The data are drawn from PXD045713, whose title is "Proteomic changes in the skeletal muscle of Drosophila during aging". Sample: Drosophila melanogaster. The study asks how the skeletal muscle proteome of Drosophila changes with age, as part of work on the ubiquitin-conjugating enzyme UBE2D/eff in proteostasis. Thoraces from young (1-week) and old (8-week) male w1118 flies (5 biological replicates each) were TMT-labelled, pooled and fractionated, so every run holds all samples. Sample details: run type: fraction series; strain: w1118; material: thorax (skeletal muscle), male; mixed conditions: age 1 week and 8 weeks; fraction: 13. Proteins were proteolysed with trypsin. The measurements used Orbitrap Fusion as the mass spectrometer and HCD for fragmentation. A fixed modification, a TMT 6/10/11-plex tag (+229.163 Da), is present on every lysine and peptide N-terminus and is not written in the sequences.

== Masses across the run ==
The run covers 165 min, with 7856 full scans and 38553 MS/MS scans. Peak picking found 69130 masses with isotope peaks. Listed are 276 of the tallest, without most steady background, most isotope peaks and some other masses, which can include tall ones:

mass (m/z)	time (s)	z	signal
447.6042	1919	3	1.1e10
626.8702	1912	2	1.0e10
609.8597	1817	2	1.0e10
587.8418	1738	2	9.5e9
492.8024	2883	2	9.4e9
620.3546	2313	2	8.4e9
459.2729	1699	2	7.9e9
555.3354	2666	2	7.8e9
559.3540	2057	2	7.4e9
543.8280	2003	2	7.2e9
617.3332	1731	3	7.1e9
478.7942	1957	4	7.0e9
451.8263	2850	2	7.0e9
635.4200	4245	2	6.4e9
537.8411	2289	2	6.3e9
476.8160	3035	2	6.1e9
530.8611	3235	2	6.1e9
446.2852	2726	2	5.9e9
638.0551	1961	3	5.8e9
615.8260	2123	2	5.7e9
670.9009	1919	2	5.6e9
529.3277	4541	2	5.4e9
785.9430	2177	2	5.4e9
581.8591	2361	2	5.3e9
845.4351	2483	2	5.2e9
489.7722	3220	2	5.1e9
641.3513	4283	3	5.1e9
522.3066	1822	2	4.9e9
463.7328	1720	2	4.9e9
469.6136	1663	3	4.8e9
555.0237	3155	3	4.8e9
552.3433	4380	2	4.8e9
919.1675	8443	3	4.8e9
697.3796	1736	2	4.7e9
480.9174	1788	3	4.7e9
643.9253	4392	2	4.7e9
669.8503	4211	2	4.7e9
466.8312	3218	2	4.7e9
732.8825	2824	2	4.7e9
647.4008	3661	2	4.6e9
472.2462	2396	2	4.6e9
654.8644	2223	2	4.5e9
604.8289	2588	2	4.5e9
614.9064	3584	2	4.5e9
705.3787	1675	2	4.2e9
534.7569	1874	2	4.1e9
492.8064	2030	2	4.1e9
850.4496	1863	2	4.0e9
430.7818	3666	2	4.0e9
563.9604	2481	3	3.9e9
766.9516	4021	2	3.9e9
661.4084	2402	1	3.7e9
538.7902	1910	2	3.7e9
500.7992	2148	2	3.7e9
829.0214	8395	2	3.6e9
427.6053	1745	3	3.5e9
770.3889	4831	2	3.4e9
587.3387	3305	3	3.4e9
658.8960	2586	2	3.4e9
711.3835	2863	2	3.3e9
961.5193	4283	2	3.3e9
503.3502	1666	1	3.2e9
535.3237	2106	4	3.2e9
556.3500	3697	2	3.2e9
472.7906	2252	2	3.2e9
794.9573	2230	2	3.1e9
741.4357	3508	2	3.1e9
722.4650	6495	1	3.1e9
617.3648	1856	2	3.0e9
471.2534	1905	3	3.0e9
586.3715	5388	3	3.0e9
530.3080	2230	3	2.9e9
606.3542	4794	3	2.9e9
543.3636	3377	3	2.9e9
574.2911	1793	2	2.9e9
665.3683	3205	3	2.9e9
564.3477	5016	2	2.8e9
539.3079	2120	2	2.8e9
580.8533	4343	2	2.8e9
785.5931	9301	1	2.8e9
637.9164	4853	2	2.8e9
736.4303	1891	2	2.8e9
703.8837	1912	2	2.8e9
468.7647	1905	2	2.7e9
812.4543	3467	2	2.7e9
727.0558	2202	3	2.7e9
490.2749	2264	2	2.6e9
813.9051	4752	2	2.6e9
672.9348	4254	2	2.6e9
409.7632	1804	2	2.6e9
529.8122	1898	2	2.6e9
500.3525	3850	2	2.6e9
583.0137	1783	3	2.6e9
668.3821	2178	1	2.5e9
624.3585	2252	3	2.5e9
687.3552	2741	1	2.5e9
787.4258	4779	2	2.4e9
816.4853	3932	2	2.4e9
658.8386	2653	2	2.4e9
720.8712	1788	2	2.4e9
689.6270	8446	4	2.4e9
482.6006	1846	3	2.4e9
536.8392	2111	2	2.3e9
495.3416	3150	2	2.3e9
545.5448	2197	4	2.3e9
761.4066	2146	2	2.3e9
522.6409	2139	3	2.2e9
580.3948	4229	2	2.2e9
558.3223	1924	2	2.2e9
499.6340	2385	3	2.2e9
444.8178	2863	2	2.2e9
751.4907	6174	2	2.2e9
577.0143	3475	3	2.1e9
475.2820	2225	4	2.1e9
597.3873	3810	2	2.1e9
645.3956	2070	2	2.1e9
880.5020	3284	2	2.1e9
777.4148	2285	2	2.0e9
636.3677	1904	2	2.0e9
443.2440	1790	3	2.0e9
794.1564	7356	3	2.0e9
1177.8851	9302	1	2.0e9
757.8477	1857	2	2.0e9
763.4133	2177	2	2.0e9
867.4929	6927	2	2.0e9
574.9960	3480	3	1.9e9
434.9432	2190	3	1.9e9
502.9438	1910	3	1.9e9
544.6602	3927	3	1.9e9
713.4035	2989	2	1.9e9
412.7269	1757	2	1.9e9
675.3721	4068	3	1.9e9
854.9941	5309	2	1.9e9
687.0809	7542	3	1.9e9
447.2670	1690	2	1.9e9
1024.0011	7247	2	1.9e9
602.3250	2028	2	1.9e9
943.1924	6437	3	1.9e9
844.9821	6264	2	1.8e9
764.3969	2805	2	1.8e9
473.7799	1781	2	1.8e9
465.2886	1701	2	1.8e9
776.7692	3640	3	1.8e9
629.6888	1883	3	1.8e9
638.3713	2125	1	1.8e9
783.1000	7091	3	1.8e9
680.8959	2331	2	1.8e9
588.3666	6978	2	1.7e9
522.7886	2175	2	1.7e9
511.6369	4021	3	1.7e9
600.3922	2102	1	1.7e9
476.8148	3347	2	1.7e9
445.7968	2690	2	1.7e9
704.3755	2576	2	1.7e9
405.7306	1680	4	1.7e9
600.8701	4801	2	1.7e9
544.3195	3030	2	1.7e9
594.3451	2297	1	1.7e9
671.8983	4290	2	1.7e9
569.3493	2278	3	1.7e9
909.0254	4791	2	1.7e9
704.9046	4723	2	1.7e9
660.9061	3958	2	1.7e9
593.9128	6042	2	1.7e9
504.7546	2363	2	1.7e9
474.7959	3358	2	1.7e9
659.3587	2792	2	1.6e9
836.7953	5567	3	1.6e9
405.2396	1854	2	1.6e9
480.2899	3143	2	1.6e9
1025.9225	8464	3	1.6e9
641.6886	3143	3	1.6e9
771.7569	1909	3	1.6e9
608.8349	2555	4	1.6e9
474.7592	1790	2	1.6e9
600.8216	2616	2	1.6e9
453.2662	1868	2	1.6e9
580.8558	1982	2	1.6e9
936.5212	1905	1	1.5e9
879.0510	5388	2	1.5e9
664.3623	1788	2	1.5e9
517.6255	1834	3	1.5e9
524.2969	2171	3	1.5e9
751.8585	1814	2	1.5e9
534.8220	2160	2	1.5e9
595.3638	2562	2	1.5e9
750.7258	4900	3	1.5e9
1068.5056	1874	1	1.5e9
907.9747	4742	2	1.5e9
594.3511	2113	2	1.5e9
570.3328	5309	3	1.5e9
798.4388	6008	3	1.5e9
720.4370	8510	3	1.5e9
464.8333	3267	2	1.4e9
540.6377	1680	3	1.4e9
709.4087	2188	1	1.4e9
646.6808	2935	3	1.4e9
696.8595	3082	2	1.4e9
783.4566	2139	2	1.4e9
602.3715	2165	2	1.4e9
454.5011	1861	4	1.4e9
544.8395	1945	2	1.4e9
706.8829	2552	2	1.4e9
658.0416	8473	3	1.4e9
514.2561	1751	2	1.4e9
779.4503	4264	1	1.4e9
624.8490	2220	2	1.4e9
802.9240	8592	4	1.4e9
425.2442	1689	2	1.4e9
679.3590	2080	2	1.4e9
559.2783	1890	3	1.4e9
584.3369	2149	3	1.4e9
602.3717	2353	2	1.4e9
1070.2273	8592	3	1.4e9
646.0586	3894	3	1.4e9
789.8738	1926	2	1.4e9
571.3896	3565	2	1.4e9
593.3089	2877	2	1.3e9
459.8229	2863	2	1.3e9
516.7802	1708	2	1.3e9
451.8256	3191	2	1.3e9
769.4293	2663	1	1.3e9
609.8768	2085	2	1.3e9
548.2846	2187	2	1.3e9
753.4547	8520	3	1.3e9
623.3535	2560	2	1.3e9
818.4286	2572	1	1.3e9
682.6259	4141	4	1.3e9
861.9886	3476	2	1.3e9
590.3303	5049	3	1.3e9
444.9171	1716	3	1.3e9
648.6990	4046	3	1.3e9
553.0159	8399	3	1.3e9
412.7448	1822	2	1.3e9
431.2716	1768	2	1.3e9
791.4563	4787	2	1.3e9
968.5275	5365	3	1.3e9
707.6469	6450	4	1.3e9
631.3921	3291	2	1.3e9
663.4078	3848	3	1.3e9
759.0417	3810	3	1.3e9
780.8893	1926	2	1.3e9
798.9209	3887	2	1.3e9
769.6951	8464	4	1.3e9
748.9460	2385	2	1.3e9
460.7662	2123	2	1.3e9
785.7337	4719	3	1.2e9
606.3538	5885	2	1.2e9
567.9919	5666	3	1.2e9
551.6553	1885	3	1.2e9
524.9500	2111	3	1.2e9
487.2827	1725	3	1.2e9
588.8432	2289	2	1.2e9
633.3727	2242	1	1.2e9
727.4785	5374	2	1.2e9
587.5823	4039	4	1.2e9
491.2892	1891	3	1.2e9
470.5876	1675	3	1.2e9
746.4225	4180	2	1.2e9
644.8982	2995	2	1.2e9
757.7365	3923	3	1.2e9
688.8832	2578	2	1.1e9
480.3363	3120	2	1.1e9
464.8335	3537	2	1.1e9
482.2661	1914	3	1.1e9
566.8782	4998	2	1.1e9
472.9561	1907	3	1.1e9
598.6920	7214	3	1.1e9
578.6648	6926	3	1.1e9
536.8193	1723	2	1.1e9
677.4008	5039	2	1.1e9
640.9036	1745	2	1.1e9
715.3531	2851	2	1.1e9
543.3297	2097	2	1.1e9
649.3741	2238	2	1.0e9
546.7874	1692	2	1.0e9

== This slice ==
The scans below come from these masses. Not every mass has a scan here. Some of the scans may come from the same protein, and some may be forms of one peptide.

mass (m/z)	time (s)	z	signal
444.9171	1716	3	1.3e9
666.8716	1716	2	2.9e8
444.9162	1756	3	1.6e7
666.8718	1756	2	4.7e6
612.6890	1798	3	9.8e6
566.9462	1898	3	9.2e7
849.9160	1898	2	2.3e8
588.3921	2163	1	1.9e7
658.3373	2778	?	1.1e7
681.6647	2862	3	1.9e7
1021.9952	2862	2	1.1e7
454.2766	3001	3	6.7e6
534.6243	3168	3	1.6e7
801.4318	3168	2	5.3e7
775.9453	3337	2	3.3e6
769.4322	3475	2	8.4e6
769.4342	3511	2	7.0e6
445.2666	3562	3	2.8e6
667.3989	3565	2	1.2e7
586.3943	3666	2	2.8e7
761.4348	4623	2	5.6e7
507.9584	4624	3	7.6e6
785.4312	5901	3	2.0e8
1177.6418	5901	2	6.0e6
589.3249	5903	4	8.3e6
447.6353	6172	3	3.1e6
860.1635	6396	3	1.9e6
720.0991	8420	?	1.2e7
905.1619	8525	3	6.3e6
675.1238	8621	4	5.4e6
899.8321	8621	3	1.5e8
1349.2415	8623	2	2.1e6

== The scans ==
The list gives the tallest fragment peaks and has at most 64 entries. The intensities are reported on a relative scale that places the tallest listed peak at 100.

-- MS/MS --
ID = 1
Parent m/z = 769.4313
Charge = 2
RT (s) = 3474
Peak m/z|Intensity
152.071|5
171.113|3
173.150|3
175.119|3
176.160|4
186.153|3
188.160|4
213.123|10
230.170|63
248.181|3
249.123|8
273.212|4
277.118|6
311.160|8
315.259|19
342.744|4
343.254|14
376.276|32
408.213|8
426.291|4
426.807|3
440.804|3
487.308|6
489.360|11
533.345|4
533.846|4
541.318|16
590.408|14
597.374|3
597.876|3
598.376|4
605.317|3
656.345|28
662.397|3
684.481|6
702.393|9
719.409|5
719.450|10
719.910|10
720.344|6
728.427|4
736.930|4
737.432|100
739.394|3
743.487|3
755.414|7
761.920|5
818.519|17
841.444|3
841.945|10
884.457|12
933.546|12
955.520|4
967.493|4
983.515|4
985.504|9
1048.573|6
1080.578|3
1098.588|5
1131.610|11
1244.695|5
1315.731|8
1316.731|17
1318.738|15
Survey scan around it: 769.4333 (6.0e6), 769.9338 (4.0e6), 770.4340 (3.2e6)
Annotated peaks:
* 376.276 = y1
* 489.360 = y2
* 590.408 = y3
* 719.450 = y4
* 818.519 = y5
* 933.546 = y6
* 1048.573 = y7
* 343.254 = b1
* 605.317 = b3
* 720.344 = b4
* 1131.610 = y8-CH4SO
* 426.291 = b2-CH4SO
* 541.318 = b3-CH4SO
* 656.345 = b4-CH4SO
* 755.414 = b5-CH4SO
* 884.457 = b6-CH4SO
* 985.504 = b7-CH4SO
* 1098.588 = b8-CH4SO
* 315.259 = a1
* 737.432 = parent-CH4SO(2+)
* 230.170 = intact tag
What it could be: {"LM(ox)DDVETIK": "very strong"}
From: ALG-2 interacting protein X (ALiX, Q9VB05)

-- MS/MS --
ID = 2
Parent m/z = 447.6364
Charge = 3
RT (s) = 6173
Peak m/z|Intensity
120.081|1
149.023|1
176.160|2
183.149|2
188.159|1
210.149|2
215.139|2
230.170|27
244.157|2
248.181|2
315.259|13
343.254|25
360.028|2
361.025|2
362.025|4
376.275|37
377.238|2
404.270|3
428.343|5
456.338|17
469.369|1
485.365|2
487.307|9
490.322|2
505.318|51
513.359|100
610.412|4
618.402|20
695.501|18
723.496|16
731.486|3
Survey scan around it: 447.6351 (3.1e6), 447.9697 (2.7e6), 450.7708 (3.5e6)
Annotated peaks:
* 376.275 = y1
* 505.318 = y2
* 618.402 = y3
* 731.486 = y4
* 343.254 = b1
* 456.338 = b2
* 513.359 = b3
* 610.412 = b4
* 723.496 = b5
* 487.307 = y2-H2O
* 244.157 = y2-H2O(2+)
* 315.259 = a1
* 428.343 = a2
* 485.365 = a3
* 695.501 = a5
* 230.170 = intact tag
What it could be: {"LIGPLLEK": "very strong"}
From: Twinfilin (twf, Q9VFM9)

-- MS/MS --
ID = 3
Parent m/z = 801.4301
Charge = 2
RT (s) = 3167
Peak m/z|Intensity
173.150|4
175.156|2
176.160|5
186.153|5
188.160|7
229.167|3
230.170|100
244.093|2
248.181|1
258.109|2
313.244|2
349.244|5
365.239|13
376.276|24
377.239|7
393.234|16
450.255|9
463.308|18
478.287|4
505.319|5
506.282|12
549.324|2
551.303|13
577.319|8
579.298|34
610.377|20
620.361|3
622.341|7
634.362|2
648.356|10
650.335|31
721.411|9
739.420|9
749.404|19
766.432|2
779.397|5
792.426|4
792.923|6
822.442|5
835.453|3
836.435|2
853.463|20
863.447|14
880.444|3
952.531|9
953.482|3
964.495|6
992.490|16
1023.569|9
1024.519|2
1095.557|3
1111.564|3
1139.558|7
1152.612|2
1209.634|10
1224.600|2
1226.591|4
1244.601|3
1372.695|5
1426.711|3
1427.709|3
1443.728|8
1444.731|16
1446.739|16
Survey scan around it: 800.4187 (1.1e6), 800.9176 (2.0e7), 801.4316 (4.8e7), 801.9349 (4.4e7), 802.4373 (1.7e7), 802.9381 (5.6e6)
Annotated peaks:
* 376.276 = y1
* 463.308 = y2
* 610.377 = y3
* 739.420 = y4
* 853.463 = y5
* 952.531 = y6
* 1023.569 = y7
* 1152.612 = y8
* 1209.634 = y9
* 393.234 = b1
* 450.255 = b2
* 579.298 = b3
* 650.335 = b4
* 749.404 = b5
* 863.447 = b6
* 992.490 = b7
* 1139.558 = b8
* 1226.591 = b9
* 721.411 = y4-H2O
* 835.453 = y5-H2O
* 836.435 = y5-NH3
* 365.239 = a1
* 551.303 = a3
* 622.341 = a4
* 964.495 = a7
* 1111.564 = a8
* 792.426 = parent-H2O(2+)
* 792.923 = parent-NH3(2+)
* 244.093 = internal-NE
* 258.109 = internal-GEA
* 230.170 = intact tag
What it could be: {"YGEAVNEFSK": "very strong"}
From: ALG-2 interacting protein X (ALiX, Q9VB05)
Looks chimeric with: FEAAMTSEEK (2+), giving y2 505.319, b2 506.282, b3 577.319, y3 634.362, b4 648.356, b5 779.397, y5 822.442, b6 880.444, y6 953.482, y7 1024.519, y8 1095.557, y9 1224.600

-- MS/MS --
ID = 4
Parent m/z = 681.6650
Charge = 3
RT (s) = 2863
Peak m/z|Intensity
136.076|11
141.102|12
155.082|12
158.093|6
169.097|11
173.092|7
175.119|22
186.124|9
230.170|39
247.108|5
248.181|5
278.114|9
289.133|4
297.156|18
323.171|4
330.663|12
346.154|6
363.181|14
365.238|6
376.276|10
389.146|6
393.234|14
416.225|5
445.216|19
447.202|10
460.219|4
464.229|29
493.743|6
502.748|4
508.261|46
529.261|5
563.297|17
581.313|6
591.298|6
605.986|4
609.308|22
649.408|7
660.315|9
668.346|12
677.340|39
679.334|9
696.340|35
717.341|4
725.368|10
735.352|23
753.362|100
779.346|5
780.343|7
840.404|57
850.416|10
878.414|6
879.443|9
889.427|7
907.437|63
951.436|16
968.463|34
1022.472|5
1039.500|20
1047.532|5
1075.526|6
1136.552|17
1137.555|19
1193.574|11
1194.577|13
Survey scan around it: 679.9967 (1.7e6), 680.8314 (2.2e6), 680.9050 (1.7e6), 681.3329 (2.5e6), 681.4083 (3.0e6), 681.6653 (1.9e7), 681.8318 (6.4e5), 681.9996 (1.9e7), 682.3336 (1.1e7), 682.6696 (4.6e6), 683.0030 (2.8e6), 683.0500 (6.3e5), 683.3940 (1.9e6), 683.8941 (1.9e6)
Annotated peaks:
* 175.119 = y1
* 363.181 = y3
* 464.229 = y4
* 563.297 = y5
* 677.340 = y6
* 840.404 = y7
* 968.463 = y8
* 1039.500 = y9
* 1136.552 = y10
* 1193.574 = y11
* 393.234 = b1
* 508.261 = b2
* 609.308 = b3
* 696.340 = b4
* 753.362 = b5
* 850.416 = b6
* 907.437 = b7
* 1075.526 = b9
* 158.093 = y1-NH3
* 289.133 = y2-NH3
* 346.154 = y3-NH3
* 447.202 = y4-NH3
* 660.315 = y6-NH3
* 330.663 = y6-NH3(2+)
* 951.436 = y8-NH3
* 1022.472 = y9-NH3
* 591.298 = b3-H2O
* 735.352 = b5-H2O
* 889.427 = b7-H2O
* 365.238 = a1
* 581.313 = a3
* 668.346 = a4
* 725.368 = a5
* 879.443 = a7
* 1047.532 = a9
* 141.102 = internal-PA-CO
* 155.082 = internal-GP
* 169.097 = internal-PA
* 278.114 = internal-YN
* 297.156 = internal-PAQ
* 323.171 = internal-PGPA
* 460.219 = internal-PAQY
* 136.076 = Imm-Y
* 230.170 = intact tag
* 1137.555 = y10 isotope
* 1194.577 = y11 isotope
What it could be: {"YDTSGPGPAQYNVTGMR": "very strong"}
From: Uncharacterized protein, isoform I (Dmel\CG8086, M9PB71)

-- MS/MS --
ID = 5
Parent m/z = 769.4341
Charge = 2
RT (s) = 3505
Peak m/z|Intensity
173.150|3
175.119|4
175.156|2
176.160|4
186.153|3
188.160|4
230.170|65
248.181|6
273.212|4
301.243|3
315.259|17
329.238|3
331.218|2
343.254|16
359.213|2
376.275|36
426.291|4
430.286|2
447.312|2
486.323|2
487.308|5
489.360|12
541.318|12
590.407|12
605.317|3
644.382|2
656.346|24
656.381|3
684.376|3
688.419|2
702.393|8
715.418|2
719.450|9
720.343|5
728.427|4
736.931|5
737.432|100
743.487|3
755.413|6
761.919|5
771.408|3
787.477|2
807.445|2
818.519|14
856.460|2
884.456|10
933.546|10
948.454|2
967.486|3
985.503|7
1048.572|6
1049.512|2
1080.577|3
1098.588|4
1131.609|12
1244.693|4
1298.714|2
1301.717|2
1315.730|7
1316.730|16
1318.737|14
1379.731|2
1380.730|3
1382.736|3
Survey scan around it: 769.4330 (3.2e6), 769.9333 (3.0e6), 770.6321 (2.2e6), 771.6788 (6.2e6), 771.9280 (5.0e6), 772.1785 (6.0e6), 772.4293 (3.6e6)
Same precursor as scan 1. Shared peaks include that scan's b4, y1, y2, y3, y4, y5, y6 and y7.
Annotated peaks:
* 376.275 = y1
* 489.360 = y2
* 590.407 = y3
* 719.450 = y4
* 818.519 = y5
* 933.546 = y6
* 1048.572 = y7
* 343.254 = b1
* 605.317 = b3
* 720.343 = b4
* 948.454 = b6
* 1049.512 = b7
* 1131.609 = y8-CH4SO
* 426.291 = b2-CH4SO
* 541.318 = b3-CH4SO
* 656.346 = b4-CH4SO
* 755.413 = b5-CH4SO
* 884.456 = b6-CH4SO
* 985.503 = b7-CH4SO
* 1098.588 = b8-CH4SO
* 315.259 = a1
* 737.432 = parent-CH4SO(2+)
* 230.170 = intact tag
What it could be: {"LM(ox)DDVETIK": "very strong"}
From: ALG-2 interacting protein X (ALiX, Q9VB05)

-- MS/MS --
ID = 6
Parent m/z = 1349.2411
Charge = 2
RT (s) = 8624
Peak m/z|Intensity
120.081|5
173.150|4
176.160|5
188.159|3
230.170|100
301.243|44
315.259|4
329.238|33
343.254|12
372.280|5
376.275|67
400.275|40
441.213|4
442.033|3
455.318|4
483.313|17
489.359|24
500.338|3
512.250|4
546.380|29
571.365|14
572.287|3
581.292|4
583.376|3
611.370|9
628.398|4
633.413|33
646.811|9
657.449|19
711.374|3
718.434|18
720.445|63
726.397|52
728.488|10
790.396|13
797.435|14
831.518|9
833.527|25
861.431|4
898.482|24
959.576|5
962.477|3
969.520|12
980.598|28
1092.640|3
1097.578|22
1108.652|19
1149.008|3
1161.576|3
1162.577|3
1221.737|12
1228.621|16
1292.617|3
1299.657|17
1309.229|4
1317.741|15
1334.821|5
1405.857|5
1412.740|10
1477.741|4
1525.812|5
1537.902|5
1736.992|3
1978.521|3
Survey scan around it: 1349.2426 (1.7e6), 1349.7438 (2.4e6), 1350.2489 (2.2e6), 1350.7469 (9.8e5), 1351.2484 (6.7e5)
Annotated peaks:
* 376.275 = y1
* 489.359 = y2
* 546.380 = y3
* 633.413 = y4
* 720.445 = y5
* 833.527 = y6
* 980.598 = y7
* 1108.652 = y8
* 1221.737 = y9
* 1334.821 = y10
* 1405.857 = y11
* 329.238 = b1
* 400.275 = b2
* 790.396 = b5
* 861.431 = b6
* 962.477 = b7
* 1161.576 = b9
* 1292.617 = b10
* 483.313 = b3-CH4SO
* 611.370 = b4-CH4SO
* 726.397 = b5-CH4SO
* 797.435 = b6-CH4SO
* 898.482 = b7-CH4SO
* 969.520 = b8-CH4SO
* 1097.578 = b9-CH4SO
* 1228.621 = b10-CH4SO
* 1299.657 = b11-CH4SO
* 1412.740 = b12-CH4SO
* 301.243 = a1
* 372.280 = a2
* 120.081 = Imm-F
* 230.170 = intact tag
* 1162.577 = b9 isotope
What it could be: {"VAM(ox)QDATAQMALLQFISSGLK": "very strong"}
From: Aconitate hydratase, mitochondrial (mAcon1, Q9VIE8)

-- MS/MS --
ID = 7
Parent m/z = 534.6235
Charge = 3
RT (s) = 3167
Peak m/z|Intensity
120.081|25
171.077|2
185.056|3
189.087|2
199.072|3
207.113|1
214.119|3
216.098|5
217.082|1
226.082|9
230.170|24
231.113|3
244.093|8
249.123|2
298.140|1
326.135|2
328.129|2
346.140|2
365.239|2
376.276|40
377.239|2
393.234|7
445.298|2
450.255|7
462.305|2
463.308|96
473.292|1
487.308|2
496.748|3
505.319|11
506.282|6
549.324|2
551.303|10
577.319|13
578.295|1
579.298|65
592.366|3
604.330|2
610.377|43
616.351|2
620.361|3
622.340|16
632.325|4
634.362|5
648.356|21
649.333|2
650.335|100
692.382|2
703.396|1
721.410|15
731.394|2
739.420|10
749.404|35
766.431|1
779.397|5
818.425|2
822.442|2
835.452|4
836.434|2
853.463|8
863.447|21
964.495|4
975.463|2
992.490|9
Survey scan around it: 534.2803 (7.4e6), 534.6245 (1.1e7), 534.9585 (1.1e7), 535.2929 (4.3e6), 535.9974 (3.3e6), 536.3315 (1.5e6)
The same neutral mass as scan 3, in a different charge state and at about the same time. Recurring here: that scan's b5, b6, b7, y1, y2, y3, y4 and y5.
Annotated peaks:
* 376.276 = y1
* 463.308 = y2
* 610.377 = y3
* 739.420 = y4
* 853.463 = y5
* 393.234 = b1
* 450.255 = b2
* 579.298 = b3
* 650.335 = b4
* 749.404 = b5
* 863.447 = b6
* 992.490 = b7
* 445.298 = y2-H2O
* 592.366 = y3-H2O
* 721.410 = y4-H2O
* 835.452 = y5-H2O
* 836.434 = y5-NH3
* 632.325 = b4-H2O
* 731.394 = b5-H2O
* 975.463 = b7-NH3
* 365.239 = a1
* 551.303 = a3
* 622.340 = a4
* 964.495 = a7
* 214.119 = internal-VN
* 216.098 = internal-NE-CO
* 226.082 = internal-NE-H2O
* 244.093 = internal-NE
* 120.081 = Imm-F
* 230.170 = intact tag
What it could be: {"YGEAVNEFSK": "very strong"}
From: ALG-2 interacting protein X (ALiX, Q9VB05)
Looks chimeric with: FEAAMTSEEK (3+), giving y2 505.319, b2 506.282, b3 577.319, y3 634.362, b4 648.356, b5 779.397, y5 822.442

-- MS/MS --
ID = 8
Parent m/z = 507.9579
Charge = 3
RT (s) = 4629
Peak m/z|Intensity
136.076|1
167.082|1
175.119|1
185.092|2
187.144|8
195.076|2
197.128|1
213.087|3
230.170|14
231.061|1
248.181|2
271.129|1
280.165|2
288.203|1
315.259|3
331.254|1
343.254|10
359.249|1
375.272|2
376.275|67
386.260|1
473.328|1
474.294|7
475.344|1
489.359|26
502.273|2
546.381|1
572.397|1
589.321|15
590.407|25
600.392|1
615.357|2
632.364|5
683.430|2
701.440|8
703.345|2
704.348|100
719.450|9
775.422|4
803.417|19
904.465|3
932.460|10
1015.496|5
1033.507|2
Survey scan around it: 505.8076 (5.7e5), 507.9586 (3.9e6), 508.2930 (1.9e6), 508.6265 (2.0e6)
Against scan 1, this peptide measures about 16.00 Da lighter. Recurring here: scan 1's b1, y1, y2, y3 and y4. Moved by the same mass: scan 1's b3 to 589.321, b4 to 704.348.
Annotated peaks:
* 376.275 = y1
* 489.359 = y2
* 590.407 = y3
* 719.450 = y4
* 343.254 = b1
* 474.294 = b2
* 589.321 = b3
* 704.348 = b4
* 803.417 = b5
* 932.460 = b6
* 1033.507 = b7
* 359.249 = y1-NH3
* 572.397 = y3-H2O
* 701.440 = y4-H2O
* 1015.496 = b7-H2O
* 315.259 = a1
* 775.422 = a5
* 904.465 = a6
* 231.061 = internal-DD
* 230.170 = intact tag
What it could be: {"LMDDVETIK": "very strong"}
From: ALG-2 interacting protein X (ALiX, Q9VB05)

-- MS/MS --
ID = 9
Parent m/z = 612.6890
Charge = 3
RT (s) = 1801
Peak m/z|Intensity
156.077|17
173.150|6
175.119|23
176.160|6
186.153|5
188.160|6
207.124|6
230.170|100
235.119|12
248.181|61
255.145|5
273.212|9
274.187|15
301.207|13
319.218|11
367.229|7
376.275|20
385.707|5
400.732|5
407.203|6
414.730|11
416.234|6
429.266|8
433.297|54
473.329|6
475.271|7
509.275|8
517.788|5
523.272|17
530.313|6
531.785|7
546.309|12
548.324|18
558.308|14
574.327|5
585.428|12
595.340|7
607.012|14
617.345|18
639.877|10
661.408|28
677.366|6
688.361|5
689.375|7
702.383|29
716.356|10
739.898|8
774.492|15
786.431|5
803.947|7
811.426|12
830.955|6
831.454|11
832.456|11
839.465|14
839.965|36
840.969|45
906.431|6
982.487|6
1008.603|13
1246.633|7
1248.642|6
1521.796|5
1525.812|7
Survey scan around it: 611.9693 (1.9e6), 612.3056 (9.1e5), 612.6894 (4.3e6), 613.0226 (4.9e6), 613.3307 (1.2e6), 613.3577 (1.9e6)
Annotated peaks:
* 376.275 = y1
* 433.297 = y2
* 548.324 = y3
* 661.408 = y4
* 774.492 = y5
* 1008.603 = y7
* 639.877 = y9(2+)
* 301.207 = b1
* 429.266 = b2
* 558.308 = b3
* 414.730 = b5(2+)
* 531.785 = b7(2+)
* 702.383 = b10(2+)
* 811.426 = b5-NH3
* 523.272 = b7-NH3(2+)
* 273.212 = a1
* 530.313 = a3
* 607.012 = parent-NH3(3+)
* 230.170 = intact tag
What it could be: {"AQENRPHIIDGK": "very strong"}
From: Ribonucleoprotein RB97D (Rb97D, Q02926)

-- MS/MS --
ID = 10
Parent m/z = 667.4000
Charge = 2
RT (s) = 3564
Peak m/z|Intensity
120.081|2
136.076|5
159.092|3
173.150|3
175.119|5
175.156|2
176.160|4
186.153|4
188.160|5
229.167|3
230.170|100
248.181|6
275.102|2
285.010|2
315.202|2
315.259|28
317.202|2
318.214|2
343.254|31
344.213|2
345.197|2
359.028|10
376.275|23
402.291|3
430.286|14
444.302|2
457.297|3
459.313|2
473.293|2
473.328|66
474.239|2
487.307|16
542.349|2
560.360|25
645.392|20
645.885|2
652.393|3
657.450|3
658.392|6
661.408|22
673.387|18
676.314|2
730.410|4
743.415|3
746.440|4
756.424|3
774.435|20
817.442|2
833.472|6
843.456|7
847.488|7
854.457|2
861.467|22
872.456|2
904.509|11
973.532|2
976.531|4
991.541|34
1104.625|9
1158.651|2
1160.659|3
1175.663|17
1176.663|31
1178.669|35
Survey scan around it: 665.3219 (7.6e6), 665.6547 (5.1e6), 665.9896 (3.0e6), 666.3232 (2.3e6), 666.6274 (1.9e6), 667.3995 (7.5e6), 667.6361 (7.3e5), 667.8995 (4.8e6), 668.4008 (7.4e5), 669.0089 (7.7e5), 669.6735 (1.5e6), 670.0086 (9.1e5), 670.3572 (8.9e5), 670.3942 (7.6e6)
Annotated peaks:
* 376.275 = y1
* 473.328 = y2
* 560.360 = y3
* 661.408 = y4
* 847.488 = y5
* 904.509 = y6
* 991.541 = y7
* 343.254 = b1
* 430.286 = b2
* 487.307 = b3
* 673.387 = b4
* 774.435 = b5
* 861.467 = b6
* 542.349 = y3-H2O
* 973.532 = y7-H2O
* 756.424 = b5-H2O
* 843.456 = b6-H2O
* 315.259 = a1
* 402.291 = a2
* 459.313 = a3
* 645.392 = a4
* 746.440 = a5
* 833.472 = a6
* 658.392 = parent-H2O(2+)
* 159.092 = Imm-W
* 230.170 = intact tag
What it could be: {"ISGWTSPK": "very strong"}
From: Aconitate hydratase, mitochondrial (mAcon1, Q9VIE8)

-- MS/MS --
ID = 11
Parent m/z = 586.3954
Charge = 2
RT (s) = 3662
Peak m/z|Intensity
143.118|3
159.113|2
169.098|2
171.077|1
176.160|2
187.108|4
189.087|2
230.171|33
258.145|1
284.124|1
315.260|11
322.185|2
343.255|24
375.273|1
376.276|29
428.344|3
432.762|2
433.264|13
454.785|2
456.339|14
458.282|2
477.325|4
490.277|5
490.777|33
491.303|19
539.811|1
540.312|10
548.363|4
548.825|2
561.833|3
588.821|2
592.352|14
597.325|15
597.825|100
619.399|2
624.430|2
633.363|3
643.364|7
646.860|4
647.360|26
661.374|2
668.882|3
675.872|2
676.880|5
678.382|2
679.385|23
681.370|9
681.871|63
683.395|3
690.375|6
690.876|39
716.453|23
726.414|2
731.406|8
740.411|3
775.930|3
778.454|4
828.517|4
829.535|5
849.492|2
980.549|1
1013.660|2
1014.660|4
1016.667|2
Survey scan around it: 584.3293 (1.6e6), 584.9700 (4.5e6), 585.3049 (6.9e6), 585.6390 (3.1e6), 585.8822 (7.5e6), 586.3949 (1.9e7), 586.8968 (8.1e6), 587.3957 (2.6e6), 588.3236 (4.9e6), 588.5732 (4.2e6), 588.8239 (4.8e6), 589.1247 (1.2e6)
Annotated peaks:
* 376.276 = y1
* 477.325 = y2
* 548.363 = y3
* 619.399 = y4
* 716.453 = y5
* 829.535 = y6
* 343.255 = b1
* 456.339 = b2
* 624.430 = b4
* 315.260 = a1
* 428.344 = a2
* 230.171 = intact tag
What it could be: {"LLPAATK": "very strong"}
From: hydroxymethylglutaryl-CoA lyase (Hmgcl, Q9VM58)

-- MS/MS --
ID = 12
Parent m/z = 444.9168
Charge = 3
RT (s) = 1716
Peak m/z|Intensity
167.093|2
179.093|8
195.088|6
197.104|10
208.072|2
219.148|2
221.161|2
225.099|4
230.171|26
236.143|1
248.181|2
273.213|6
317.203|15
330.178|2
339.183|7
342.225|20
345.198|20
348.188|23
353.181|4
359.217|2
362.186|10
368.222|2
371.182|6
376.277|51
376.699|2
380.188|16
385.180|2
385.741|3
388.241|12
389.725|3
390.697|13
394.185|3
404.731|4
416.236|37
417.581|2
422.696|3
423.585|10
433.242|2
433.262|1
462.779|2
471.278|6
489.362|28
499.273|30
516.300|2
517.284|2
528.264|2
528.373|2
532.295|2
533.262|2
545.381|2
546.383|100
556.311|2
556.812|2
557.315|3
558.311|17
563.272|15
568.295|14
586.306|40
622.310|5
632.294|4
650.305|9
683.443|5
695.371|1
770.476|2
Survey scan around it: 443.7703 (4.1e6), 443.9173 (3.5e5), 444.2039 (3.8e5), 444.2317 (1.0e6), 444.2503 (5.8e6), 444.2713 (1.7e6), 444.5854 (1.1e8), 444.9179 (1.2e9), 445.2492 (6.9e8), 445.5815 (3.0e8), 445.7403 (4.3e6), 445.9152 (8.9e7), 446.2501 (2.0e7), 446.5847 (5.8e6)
Annotated peaks:
* 376.277 = y1
* 489.362 = y2
* 546.383 = y3
* 683.443 = y4
* 342.225 = y4(2+)
* 770.476 = y5
* 385.741 = y5(2+)
* 345.198 = b1
* 416.236 = b2
* 563.272 = b3
* 650.305 = b4
* 394.185 = b5(2+)
* 422.696 = b6(2+)
* 528.373 = y3-H2O
* 499.273 = b3-CH4SO
* 586.306 = b4-CH4SO
* 632.294 = b4-H2O
* 385.180 = b5-H2O(2+)
* 317.203 = a1
* 388.241 = a2
* 622.310 = a4
* 423.585 = parent-CH4SO(3+)
* 167.093 = internal-HG-CO
* 195.088 = internal-HG
* 197.104 = internal-SH-CO
* 225.099 = internal-SH
* 230.171 = intact tag
What it could be: {"DAM(ox)SHGLK": "very strong"}
From: Aconitate hydratase, mitochondrial (mAcon1, Q9VIE8)

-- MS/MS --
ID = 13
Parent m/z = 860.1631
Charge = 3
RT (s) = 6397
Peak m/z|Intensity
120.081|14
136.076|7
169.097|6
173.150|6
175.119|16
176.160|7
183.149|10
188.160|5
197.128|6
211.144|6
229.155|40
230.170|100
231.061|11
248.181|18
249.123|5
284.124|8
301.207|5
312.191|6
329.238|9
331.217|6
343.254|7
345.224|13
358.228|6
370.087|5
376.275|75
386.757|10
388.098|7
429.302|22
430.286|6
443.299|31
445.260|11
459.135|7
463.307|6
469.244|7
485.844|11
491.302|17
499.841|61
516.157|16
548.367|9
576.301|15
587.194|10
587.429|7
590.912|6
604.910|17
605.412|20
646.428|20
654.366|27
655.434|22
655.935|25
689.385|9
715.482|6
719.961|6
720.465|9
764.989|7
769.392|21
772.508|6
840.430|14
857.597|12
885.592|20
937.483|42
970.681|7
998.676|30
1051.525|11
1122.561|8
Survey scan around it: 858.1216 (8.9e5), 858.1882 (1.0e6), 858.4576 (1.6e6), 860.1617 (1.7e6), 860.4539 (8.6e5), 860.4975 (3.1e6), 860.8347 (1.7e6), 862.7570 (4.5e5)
Annotated peaks:
* 376.275 = y1
* 491.302 = y2
* 654.366 = y3
* 769.392 = y4
* 840.430 = y5
* 937.483 = y6
* 469.244 = y6(2+)
* 1051.525 = y7
* 1122.561 = y8
* 587.429 = b1
* 715.482 = b2
* 772.508 = b3
* 386.757 = b3(2+)
* 885.592 = b4
* 443.299 = b4(2+)
* 998.676 = b5
* 499.841 = b5(2+)
* 548.367 = b6(2+)
* 604.910 = b7(2+)
* 655.434 = b8(2+)
* 646.428 = b8-H2O(2+)
* 719.961 = b9-H2O(2+)
* 857.597 = a4
* 970.681 = a5
* 169.097 = internal-PA
* 183.149 = internal-LP-CO
* 211.144 = internal-LP
* 249.123 = internal-TF
* 284.124 = internal-PAD
* 312.191 = internal-PLT
* 120.081 = Imm-F
* 136.076 = Imm-Y
* 230.170 = intact tag
* 605.412 = b7(2+) isotope
* 655.935 = b8(2+) isotope
* 720.465 = b9-H2O(2+) isotope
What it could be: {"KQGLLPLTFANPADYDK": "very strong"}
From: Aconitate hydratase, mitochondrial (mAcon1, Q9VIE8)

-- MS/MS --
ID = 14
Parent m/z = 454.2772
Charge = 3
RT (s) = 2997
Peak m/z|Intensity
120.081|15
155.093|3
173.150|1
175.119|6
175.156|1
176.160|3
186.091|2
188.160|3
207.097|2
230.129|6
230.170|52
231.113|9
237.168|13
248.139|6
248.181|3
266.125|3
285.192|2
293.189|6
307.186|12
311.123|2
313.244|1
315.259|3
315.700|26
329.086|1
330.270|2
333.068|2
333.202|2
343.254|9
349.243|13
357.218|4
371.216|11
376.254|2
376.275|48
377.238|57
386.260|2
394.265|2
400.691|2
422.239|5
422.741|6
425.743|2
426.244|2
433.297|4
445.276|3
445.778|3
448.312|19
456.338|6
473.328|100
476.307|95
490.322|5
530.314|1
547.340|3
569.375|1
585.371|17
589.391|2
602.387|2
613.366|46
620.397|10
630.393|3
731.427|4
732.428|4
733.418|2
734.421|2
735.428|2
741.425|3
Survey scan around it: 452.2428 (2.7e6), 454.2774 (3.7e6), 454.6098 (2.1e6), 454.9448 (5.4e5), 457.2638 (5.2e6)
Annotated peaks:
* 376.275 = y1
* 473.328 = y2
* 237.168 = y2(2+)
* 620.397 = y3
* 377.238 = b1
* 476.307 = b2
* 613.366 = b3
* 307.186 = b3(2+)
* 741.425 = b4
* 371.216 = b4(2+)
* 602.387 = y3-H2O
* 731.427 = y4-NH3
* 349.243 = a1
* 448.312 = a2
* 585.371 = a3
* 266.125 = internal-HQ
* 120.081 = Imm-F
* 230.170 = intact tag
What it could be: {"FVHQFPK": "very strong"}
From: U5 small nuclear ribonucleoprotein 200 kDa helicase (Brr2, Q9VUV9)

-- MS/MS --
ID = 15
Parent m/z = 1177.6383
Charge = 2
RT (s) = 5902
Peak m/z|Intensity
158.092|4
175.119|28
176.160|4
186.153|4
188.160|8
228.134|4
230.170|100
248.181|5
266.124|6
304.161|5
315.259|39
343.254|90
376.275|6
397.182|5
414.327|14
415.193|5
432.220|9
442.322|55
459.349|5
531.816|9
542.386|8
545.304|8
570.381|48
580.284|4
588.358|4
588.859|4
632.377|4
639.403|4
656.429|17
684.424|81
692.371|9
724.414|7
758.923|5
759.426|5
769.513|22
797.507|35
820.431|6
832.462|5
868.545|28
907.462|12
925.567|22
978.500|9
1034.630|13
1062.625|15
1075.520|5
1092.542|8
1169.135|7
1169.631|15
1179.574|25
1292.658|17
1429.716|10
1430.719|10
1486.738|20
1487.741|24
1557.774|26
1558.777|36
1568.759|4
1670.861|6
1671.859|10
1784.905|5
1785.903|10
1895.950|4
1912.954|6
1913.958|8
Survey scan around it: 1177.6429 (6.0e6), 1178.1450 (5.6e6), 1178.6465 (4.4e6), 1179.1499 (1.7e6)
Annotated peaks:
* 175.119 = y1
* 304.161 = y2
* 432.220 = y3
* 545.304 = y4
* 692.371 = y5
* 820.431 = y6
* 907.462 = y7
* 978.500 = y8
* 1092.542 = y9
* 1179.574 = y10
* 1292.658 = y11
* 1429.716 = y12
* 1486.738 = y13
* 1557.774 = y14
* 1670.861 = y15
* 1784.905 = y16
* 1912.954 = y17
* 343.254 = b1
* 442.322 = b2
* 570.381 = b3
* 684.424 = b4
* 797.507 = b5
* 868.545 = b6
* 925.567 = b7
* 1062.625 = b8
* 588.358 = b9(2+)
* 724.414 = b12(2+)
* 158.092 = y1-NH3
* 415.193 = y3-NH3
* 1075.520 = y9-NH3
* 1895.950 = y17-NH3
* 758.923 = b13-H2O(2+)
* 315.259 = a1
* 414.327 = a2
* 542.386 = a3
* 656.429 = a4
* 769.513 = a5
* 1034.630 = a8
* 1169.135 = parent-NH3(2+)
* 228.134 = internal-VQ
* 266.124 = internal-AGH
* 230.170 = intact tag
* 588.859 = b9(2+) isotope
* 759.426 = b13-H2O(2+) isotope
* 1169.631 = parent-NH3(2+) isotope
* 1430.719 = y12 isotope
* 1487.741 = y13 isotope
* 1558.777 = y14 isotope
* 1671.859 = y15 isotope
* 1785.903 = y16 isotope
* 1913.958 = y17 isotope
What it could be: {"LVQNIAGHLSNASQFLQER": "very strong"}
From: Catalase (Cat, P17336)

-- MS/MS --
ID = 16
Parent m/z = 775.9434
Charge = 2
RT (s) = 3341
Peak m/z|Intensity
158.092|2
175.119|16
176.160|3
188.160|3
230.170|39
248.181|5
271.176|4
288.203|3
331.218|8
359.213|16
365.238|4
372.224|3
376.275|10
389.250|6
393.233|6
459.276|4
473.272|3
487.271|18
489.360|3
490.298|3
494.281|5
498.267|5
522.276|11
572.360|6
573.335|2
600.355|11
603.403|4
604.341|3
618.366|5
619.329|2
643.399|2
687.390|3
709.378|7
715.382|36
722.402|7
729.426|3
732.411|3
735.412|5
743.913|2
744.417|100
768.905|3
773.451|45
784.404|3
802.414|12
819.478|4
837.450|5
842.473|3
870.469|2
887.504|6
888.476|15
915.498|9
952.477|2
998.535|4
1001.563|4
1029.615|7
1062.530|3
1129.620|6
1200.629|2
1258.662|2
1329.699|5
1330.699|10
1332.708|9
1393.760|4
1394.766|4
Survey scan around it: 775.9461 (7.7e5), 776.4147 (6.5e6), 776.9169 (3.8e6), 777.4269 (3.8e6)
Annotated peaks:
* 376.275 = y1
* 489.360 = y2
* 603.403 = y3
* 393.233 = b1
* 1062.530 = b7
* 365.238 = a1
* 230.170 = intact tag
What it could be: {"YISEPENLK": "moderate"}
From: Protein Mo25 (Mo25, P91891), if the peptide is right

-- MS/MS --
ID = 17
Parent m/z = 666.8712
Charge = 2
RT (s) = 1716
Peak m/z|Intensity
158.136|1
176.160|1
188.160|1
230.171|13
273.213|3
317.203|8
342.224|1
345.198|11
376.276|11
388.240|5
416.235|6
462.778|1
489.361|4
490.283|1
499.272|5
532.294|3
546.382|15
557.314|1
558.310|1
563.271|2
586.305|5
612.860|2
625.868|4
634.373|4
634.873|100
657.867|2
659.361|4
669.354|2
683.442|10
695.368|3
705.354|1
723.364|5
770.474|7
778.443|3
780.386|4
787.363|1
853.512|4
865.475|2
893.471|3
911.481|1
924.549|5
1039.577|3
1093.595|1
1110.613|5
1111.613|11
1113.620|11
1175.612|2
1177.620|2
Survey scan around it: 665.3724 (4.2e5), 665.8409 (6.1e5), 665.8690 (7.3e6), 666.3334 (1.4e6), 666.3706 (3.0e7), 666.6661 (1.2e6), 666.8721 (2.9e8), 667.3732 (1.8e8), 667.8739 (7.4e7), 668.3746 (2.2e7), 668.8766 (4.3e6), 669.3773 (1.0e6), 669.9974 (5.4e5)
Same neutral mass as scan 12, at another charge and at about the same time. Shared peaks include that scan's b2, b3, y1, y2, y3, y4, y4(2+) and y5.
Annotated peaks:
* 376.276 = y1
* 489.361 = y2
* 546.382 = y3
* 683.442 = y4
* 342.224 = y4(2+)
* 770.474 = y5
* 345.198 = b1
* 416.235 = b2
* 563.271 = b3
* 787.363 = b5
* 853.512 = y6-CH4SO
* 924.549 = y7-CH4SO
* 499.272 = b3-CH4SO
* 586.305 = b4-CH4SO
* 723.364 = b5-CH4SO
* 780.386 = b6-CH4SO
* 893.471 = b7-CH4SO
* 317.203 = a1
* 388.240 = a2
* 634.873 = parent-CH4SO(2+)
* 657.867 = parent-H2O(2+)
* 230.171 = intact tag
What it could be: {"DAM(ox)SHGLK": "very strong"}
From: Aconitate hydratase, mitochondrial (mAcon1, Q9VIE8)

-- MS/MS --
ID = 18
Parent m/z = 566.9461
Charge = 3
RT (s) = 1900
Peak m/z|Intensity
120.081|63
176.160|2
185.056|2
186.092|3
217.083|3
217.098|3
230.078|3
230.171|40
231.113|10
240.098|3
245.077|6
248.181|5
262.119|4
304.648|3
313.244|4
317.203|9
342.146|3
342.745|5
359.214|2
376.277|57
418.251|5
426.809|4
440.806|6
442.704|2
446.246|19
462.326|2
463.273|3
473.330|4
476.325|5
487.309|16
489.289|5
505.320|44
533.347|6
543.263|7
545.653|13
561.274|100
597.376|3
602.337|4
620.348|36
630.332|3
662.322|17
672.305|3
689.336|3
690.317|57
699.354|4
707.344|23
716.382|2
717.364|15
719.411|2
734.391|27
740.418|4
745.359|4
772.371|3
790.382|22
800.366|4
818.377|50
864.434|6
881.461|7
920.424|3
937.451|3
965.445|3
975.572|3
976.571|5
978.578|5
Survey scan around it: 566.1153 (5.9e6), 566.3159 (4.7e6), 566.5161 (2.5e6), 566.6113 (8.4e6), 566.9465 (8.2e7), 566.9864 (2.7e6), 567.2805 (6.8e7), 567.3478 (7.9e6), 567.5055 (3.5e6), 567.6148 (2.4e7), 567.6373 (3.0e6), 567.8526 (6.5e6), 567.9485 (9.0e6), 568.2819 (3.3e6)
Annotated peaks:
* 376.277 = y1
* 505.320 = y2
* 620.348 = y3
* 734.391 = y4
* 881.461 = y5
* 317.203 = b1
* 446.246 = b2
* 561.274 = b3
* 690.317 = b4
* 818.377 = b5
* 965.445 = b6
* 487.309 = y2-H2O
* 602.337 = y3-H2O
* 716.382 = y4-H2O
* 717.364 = y4-NH3
* 864.434 = y5-NH3
* 543.263 = b3-H2O
* 672.305 = b4-H2O
* 800.366 = b5-H2O
* 418.251 = a2
* 662.322 = a4
* 790.382 = a5
* 937.451 = a6
* 217.083 = internal-ED-CO
* 230.078 = internal-ND
* 245.077 = internal-ED
* 262.119 = internal-FN
* 120.081 = Imm-F
* 230.171 = intact tag
What it could be: {"SEDEQFNDEK": "very strong"}
From: Protein Mo25 (Mo25, P91891)

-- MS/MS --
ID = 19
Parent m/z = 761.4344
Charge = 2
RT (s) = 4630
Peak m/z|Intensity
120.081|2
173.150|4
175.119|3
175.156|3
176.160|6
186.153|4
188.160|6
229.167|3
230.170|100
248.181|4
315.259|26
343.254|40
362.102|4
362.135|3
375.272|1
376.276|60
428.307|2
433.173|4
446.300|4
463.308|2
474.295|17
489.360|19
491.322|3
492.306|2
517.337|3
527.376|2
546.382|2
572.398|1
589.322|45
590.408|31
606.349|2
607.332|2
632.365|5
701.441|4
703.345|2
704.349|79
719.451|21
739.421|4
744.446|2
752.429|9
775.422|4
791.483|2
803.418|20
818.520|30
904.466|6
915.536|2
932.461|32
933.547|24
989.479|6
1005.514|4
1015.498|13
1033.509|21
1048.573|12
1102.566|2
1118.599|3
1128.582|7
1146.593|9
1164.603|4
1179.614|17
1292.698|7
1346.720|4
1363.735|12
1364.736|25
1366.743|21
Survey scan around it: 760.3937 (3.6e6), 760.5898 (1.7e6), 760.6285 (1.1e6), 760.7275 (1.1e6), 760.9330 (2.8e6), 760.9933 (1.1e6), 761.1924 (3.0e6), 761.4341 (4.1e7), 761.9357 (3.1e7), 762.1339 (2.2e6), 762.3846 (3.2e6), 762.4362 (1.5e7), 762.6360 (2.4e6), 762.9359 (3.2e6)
Same neutral mass as scan 8, at another charge and at about the same time. The peaks in common include that scan's b4, b5, b6, b7, y1, y2, y3 and y4.
Annotated peaks:
* 376.276 = y1
* 489.360 = y2
* 590.408 = y3
* 719.451 = y4
* 818.520 = y5
* 933.547 = y6
* 1048.573 = y7
* 1179.614 = y8
* 343.254 = b1
* 474.295 = b2
* 589.322 = b3
* 704.349 = b4
* 803.418 = b5
* 932.461 = b6
* 1033.509 = b7
* 1146.593 = b8
* 572.398 = y3-H2O
* 701.441 = y4-H2O
* 915.536 = y6-H2O
* 1015.498 = b7-H2O
* 1128.582 = b8-H2O
* 315.259 = a1
* 446.300 = a2
* 775.422 = a5
* 904.466 = a6
* 1005.514 = a7
* 1118.599 = a8
* 752.429 = parent-H2O(2+)
* 362.102 = internal-MDD
* 230.170 = intact tag
What it could be: {"LMDDVETIK": "very strong"}
From: ALG-2 interacting protein X (ALiX, Q9VB05)

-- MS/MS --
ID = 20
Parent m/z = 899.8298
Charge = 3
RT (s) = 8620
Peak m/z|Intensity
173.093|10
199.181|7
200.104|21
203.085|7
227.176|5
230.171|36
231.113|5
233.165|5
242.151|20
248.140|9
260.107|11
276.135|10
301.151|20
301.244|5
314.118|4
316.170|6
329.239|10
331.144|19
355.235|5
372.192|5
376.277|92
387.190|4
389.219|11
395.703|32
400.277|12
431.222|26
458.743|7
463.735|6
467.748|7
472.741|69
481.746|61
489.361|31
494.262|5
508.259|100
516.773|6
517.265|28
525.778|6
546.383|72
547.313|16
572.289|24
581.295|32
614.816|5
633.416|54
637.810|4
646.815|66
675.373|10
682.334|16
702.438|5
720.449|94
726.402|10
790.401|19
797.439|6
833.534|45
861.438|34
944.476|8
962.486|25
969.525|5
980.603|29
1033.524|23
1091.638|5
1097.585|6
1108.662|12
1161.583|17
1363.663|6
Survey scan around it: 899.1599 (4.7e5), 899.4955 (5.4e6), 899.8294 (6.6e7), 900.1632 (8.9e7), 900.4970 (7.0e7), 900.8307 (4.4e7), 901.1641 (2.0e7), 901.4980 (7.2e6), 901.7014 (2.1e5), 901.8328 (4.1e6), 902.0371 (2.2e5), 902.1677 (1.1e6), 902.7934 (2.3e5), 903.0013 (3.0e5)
Same neutral mass as scan 6, in a different charge state and at about the same time. Shared peaks include scan 6's y1, y2, y3, y4, y5, y6, y7 and y8.
Annotated peaks:
* 376.277 = y1
* 489.361 = y2
* 546.383 = y3
* 633.416 = y4
* 720.449 = y5
* 833.534 = y6
* 980.603 = y7
* 1108.662 = y8
* 329.239 = b1
* 400.277 = b2
* 547.313 = b3
* 675.373 = b4
* 790.401 = b5
* 861.438 = b6
* 962.486 = b7
* 1033.524 = b8
* 1161.583 = b9
* 1363.663 = b11
* 702.438 = y5-H2O
* 1091.638 = y8-NH3
* 726.402 = b5-CH4SO
* 797.439 = b6-CH4SO
* 944.476 = b7-H2O
* 969.525 = b8-CH4SO
* 1097.585 = b9-CH4SO
* 301.244 = a1
* 173.093 = internal-AT
* 199.181 = internal-LL-CO
* 200.104 = internal-AQ
* 203.085 = internal-MA
* 227.176 = internal-LL
* 242.151 = internal-LQ
* 248.140 = internal-QF-CO
* 260.107 = internal-QM
* 276.135 = internal-QF
* 301.151 = internal-TAQ
* 316.170 = internal-MAL
* 331.144 = internal-AQM
* 355.235 = internal-LLQ
* 372.192 = internal-ATAQ
* 389.219 = internal-LQF
* 230.171 = intact tag
What it could be: {"VAM(ox)QDATAQMALLQFISSGLK": "very strong"}
From: Aconitate hydratase, mitochondrial (mAcon1, Q9VIE8)

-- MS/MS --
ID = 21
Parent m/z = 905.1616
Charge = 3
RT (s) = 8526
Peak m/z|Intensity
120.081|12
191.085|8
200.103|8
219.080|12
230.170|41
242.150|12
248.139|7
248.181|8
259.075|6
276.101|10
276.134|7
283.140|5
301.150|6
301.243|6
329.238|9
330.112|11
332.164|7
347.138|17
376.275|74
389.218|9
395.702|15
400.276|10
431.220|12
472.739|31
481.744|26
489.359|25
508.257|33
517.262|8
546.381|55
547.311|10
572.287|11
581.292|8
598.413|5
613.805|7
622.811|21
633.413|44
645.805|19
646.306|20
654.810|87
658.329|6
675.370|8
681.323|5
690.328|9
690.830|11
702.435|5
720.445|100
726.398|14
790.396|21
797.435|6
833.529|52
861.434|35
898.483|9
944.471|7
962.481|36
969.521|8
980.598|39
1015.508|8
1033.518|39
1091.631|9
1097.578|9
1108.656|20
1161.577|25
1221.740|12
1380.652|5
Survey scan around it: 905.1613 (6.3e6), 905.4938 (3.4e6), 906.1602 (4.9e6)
Relative to scan 6, the neutral mass is about 16.00 Da heavier. The peaks in common include that scan's y2, y3, y4, y5, y6, y7, y8 and y9.
Annotated peaks:
* 376.275 = y1
* 489.359 = y2
* 546.381 = y3
* 633.413 = y4
* 720.445 = y5
* 833.529 = y6
* 980.598 = y7
* 1108.656 = y8
* 1221.740 = y9
* 329.238 = b1
* 400.276 = b2
* 547.311 = b3
* 675.370 = b4
* 790.396 = b5
* 861.434 = b6
* 962.481 = b7
* 1033.518 = b8
* 1161.577 = b9
* 702.435 = y5-H2O
* 1091.631 = y8-NH3
* 726.398 = b5-CH4SO
* 797.435 = b6-CH4SO
* 898.483 = b7-CH4SO
* 944.471 = b7-H2O
* 969.521 = b8-CH4SO
* 1015.508 = b8-H2O
* 1097.578 = b9-CH4SO
* 301.243 = a1
* 191.085 = internal-AM(ox)-CO
* 200.103 = internal-AQ
* 219.080 = internal-AM(ox)
* 242.150 = internal-LQ
* 248.139 = internal-QF-CO
* 276.101 = internal-M(ox)Q
* 276.134 = internal-QF
* 283.140 = internal-TAQ-H2O
* 301.150 = internal-TAQ
* 332.164 = internal-M(ox)AL
* 347.138 = internal-AM(ox)Q
* 389.218 = internal-LQF
* 120.081 = Imm-F
* 230.170 = intact tag
What it could be: {"VAM(ox)QDATAQM(ox)ALLQFISSGLK": "very strong"}
From: Aconitate hydratase, mitochondrial (mAcon1, Q9VIE8)

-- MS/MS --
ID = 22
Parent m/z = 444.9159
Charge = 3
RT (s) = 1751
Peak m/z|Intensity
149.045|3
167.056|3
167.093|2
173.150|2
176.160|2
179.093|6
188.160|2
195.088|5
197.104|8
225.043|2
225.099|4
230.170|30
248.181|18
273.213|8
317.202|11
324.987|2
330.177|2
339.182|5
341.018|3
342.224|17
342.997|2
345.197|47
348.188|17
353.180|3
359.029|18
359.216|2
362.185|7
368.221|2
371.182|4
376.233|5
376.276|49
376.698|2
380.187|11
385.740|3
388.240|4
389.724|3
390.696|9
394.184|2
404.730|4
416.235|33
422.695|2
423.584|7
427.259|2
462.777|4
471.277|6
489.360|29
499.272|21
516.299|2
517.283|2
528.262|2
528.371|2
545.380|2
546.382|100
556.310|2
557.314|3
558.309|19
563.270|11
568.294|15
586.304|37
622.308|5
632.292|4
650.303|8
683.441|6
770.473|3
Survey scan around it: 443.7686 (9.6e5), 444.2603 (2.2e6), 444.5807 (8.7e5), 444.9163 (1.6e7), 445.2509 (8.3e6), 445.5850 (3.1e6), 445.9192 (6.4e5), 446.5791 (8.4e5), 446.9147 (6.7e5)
The same neutral mass as scan 17, at another charge. The peaks in common include that scan's b2, b3, y1, y2, y3, y4, y4(2+) and y5.
Annotated peaks:
* 376.276 = y1
* 489.360 = y2
* 546.382 = y3
* 683.441 = y4
* 342.224 = y4(2+)
* 770.473 = y5
* 385.740 = y5(2+)
* 345.197 = b1
* 416.235 = b2
* 563.270 = b3
* 650.303 = b4
* 394.184 = b5(2+)
* 422.695 = b6(2+)
* 528.371 = y3-H2O
* 499.272 = b3-CH4SO
* 586.304 = b4-CH4SO
* 632.292 = b4-H2O
* 317.202 = a1
* 388.240 = a2
* 622.308 = a4
* 423.584 = parent-CH4SO(3+)
* 167.093 = internal-HG-CO
* 195.088 = internal-HG
* 197.104 = internal-SH-CO
* 225.099 = internal-SH
* 230.170 = intact tag
What it could be: {"DAM(ox)SHGLK": "very strong"}
From: Aconitate hydratase, mitochondrial (mAcon1, Q9VIE8)

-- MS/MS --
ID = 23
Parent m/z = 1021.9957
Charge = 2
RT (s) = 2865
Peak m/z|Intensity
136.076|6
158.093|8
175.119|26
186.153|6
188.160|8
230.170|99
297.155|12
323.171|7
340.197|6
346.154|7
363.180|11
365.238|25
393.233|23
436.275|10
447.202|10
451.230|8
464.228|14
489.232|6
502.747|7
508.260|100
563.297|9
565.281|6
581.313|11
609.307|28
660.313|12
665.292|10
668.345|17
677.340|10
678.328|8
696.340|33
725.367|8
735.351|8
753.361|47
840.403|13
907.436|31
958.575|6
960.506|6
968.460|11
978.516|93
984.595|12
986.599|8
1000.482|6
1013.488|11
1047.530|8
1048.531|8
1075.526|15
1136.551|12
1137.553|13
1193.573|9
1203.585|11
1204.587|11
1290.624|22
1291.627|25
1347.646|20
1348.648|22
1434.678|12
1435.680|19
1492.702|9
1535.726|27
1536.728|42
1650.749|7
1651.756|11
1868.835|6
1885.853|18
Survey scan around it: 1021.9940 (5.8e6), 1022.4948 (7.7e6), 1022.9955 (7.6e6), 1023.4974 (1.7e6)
Same neutral mass as scan 4, in a different charge state and at about the same time. Shared peaks include scan 4's y3, y4, y5, y6, y7, y8, y10 and y11.
Annotated peaks:
* 175.119 = y1
* 363.180 = y3
* 464.228 = y4
* 563.297 = y5
* 677.340 = y6
* 840.403 = y7
* 968.460 = y8
* 1136.551 = y10
* 1193.573 = y11
* 1290.624 = y12
* 1347.646 = y13
* 1434.678 = y14
* 1535.726 = y15
* 1650.749 = y16
* 393.233 = b1
* 508.260 = b2
* 609.307 = b3
* 696.340 = b4
* 753.361 = b5
* 907.436 = b7
* 1075.526 = b9
* 1203.585 = b10
* 158.093 = y1-NH3
* 346.154 = y3-NH3
* 447.202 = y4-NH3
* 660.313 = y6-NH3
* 678.328 = b4-H2O
* 735.351 = b5-H2O
* 1348.648 = b11-H2O
* 365.238 = a1
* 581.313 = a3
* 668.345 = a4
* 725.367 = a5
* 1047.530 = a9
* 1013.488 = parent-NH3(2+)
* 297.155 = internal-PAQ
* 323.171 = internal-PGPA
* 451.230 = internal-PGPAQ
* 136.076 = Imm-Y
* 230.170 = intact tag
* 1048.531 = a9 isotope
* 1137.553 = y10 isotope
* 1204.587 = b10 isotope
* 1291.627 = y12 isotope
* 1435.680 = y14 isotope
* 1536.728 = y15 isotope
* 1651.756 = y16 isotope
What it could be: {"YDTSGPGPAQYNVTGMR": "very strong"}
From: Uncharacterized protein, isoform I (Dmel\CG8086, M9PB71)

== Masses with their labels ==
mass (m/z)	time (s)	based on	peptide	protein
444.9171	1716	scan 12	DAM(ox)SHGLK	mAcon1
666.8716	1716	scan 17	DAM(ox)SHGLK	mAcon1
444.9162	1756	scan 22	DAM(ox)SHGLK	mAcon1
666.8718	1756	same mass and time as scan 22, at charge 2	DAM(ox)SHGLK	mAcon1
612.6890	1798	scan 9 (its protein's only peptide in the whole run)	AQENRPHIIDGK	Rb97D (rests on one peptide)
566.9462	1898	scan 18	SEDEQFNDEK	Mo25
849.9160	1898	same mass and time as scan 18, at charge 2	SEDEQFNDEK	Mo25
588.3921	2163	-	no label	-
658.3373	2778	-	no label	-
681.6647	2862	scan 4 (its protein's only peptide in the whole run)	YDTSGPGPAQYNVTGMR	Uncharacterized protein, isoform I (M9PB71) (rests on one peptide)
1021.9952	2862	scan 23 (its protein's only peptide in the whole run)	YDTSGPGPAQYNVTGMR	Uncharacterized protein, isoform I (M9PB71) (rests on one peptide)
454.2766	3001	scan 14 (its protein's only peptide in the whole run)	FVHQFPK	Brr2 (rests on one peptide)
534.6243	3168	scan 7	YGEAVNEFSK	ALiX
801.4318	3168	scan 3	YGEAVNEFSK	ALiX
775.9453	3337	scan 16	YISEPENLK (uncertain)	Mo25, if the peptide is right
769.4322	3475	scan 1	LM(ox)DDVETIK	ALiX
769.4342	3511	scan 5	LM(ox)DDVETIK	ALiX
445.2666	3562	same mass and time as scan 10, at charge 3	ISGWTSPK	mAcon1
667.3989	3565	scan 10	ISGWTSPK	mAcon1
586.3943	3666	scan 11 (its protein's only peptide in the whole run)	LLPAATK	Hmgcl (rests on one peptide)
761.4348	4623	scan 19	LMDDVETIK	ALiX
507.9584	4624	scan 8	LMDDVETIK	ALiX
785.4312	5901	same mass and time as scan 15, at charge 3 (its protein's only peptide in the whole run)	LVQNIAGHLSNASQFLQER	Cat (rests on one peptide)
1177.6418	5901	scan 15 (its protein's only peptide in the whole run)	LVQNIAGHLSNASQFLQER	Cat (rests on one peptide)
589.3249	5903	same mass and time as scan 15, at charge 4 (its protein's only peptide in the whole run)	LVQNIAGHLSNASQFLQER	Cat (rests on one peptide)
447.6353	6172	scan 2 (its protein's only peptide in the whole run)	LIGPLLEK	twf (rests on one peptide)
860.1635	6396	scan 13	KQGLLPLTFANPADYDK	mAcon1
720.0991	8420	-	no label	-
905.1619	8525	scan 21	VAM(ox)QDATAQM(ox)ALLQFISSGLK	mAcon1
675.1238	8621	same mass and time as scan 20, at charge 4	VAM(ox)QDATAQMALLQFISSGLK	mAcon1
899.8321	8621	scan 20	VAM(ox)QDATAQMALLQFISSGLK	mAcon1
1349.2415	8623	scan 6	VAM(ox)QDATAQMALLQFISSGLK	mAcon1

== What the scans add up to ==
- Scans 1, 3, 5, 7, 8 and 19: 2 peptides of ALG-2 interacting protein X (ALiX, Q9VB05). These scans cover residues 40-49 and 557-565 of its 836 residues.
- Scans 6, 10, 12, 13, 17, 20, 21 and 22: 4 peptides of Aconitate hydratase, mitochondrial (mAcon1, Q9VIE8). These scans cover residues 103-123, 245-252, 410-417 and 709-725 of its 787 residues.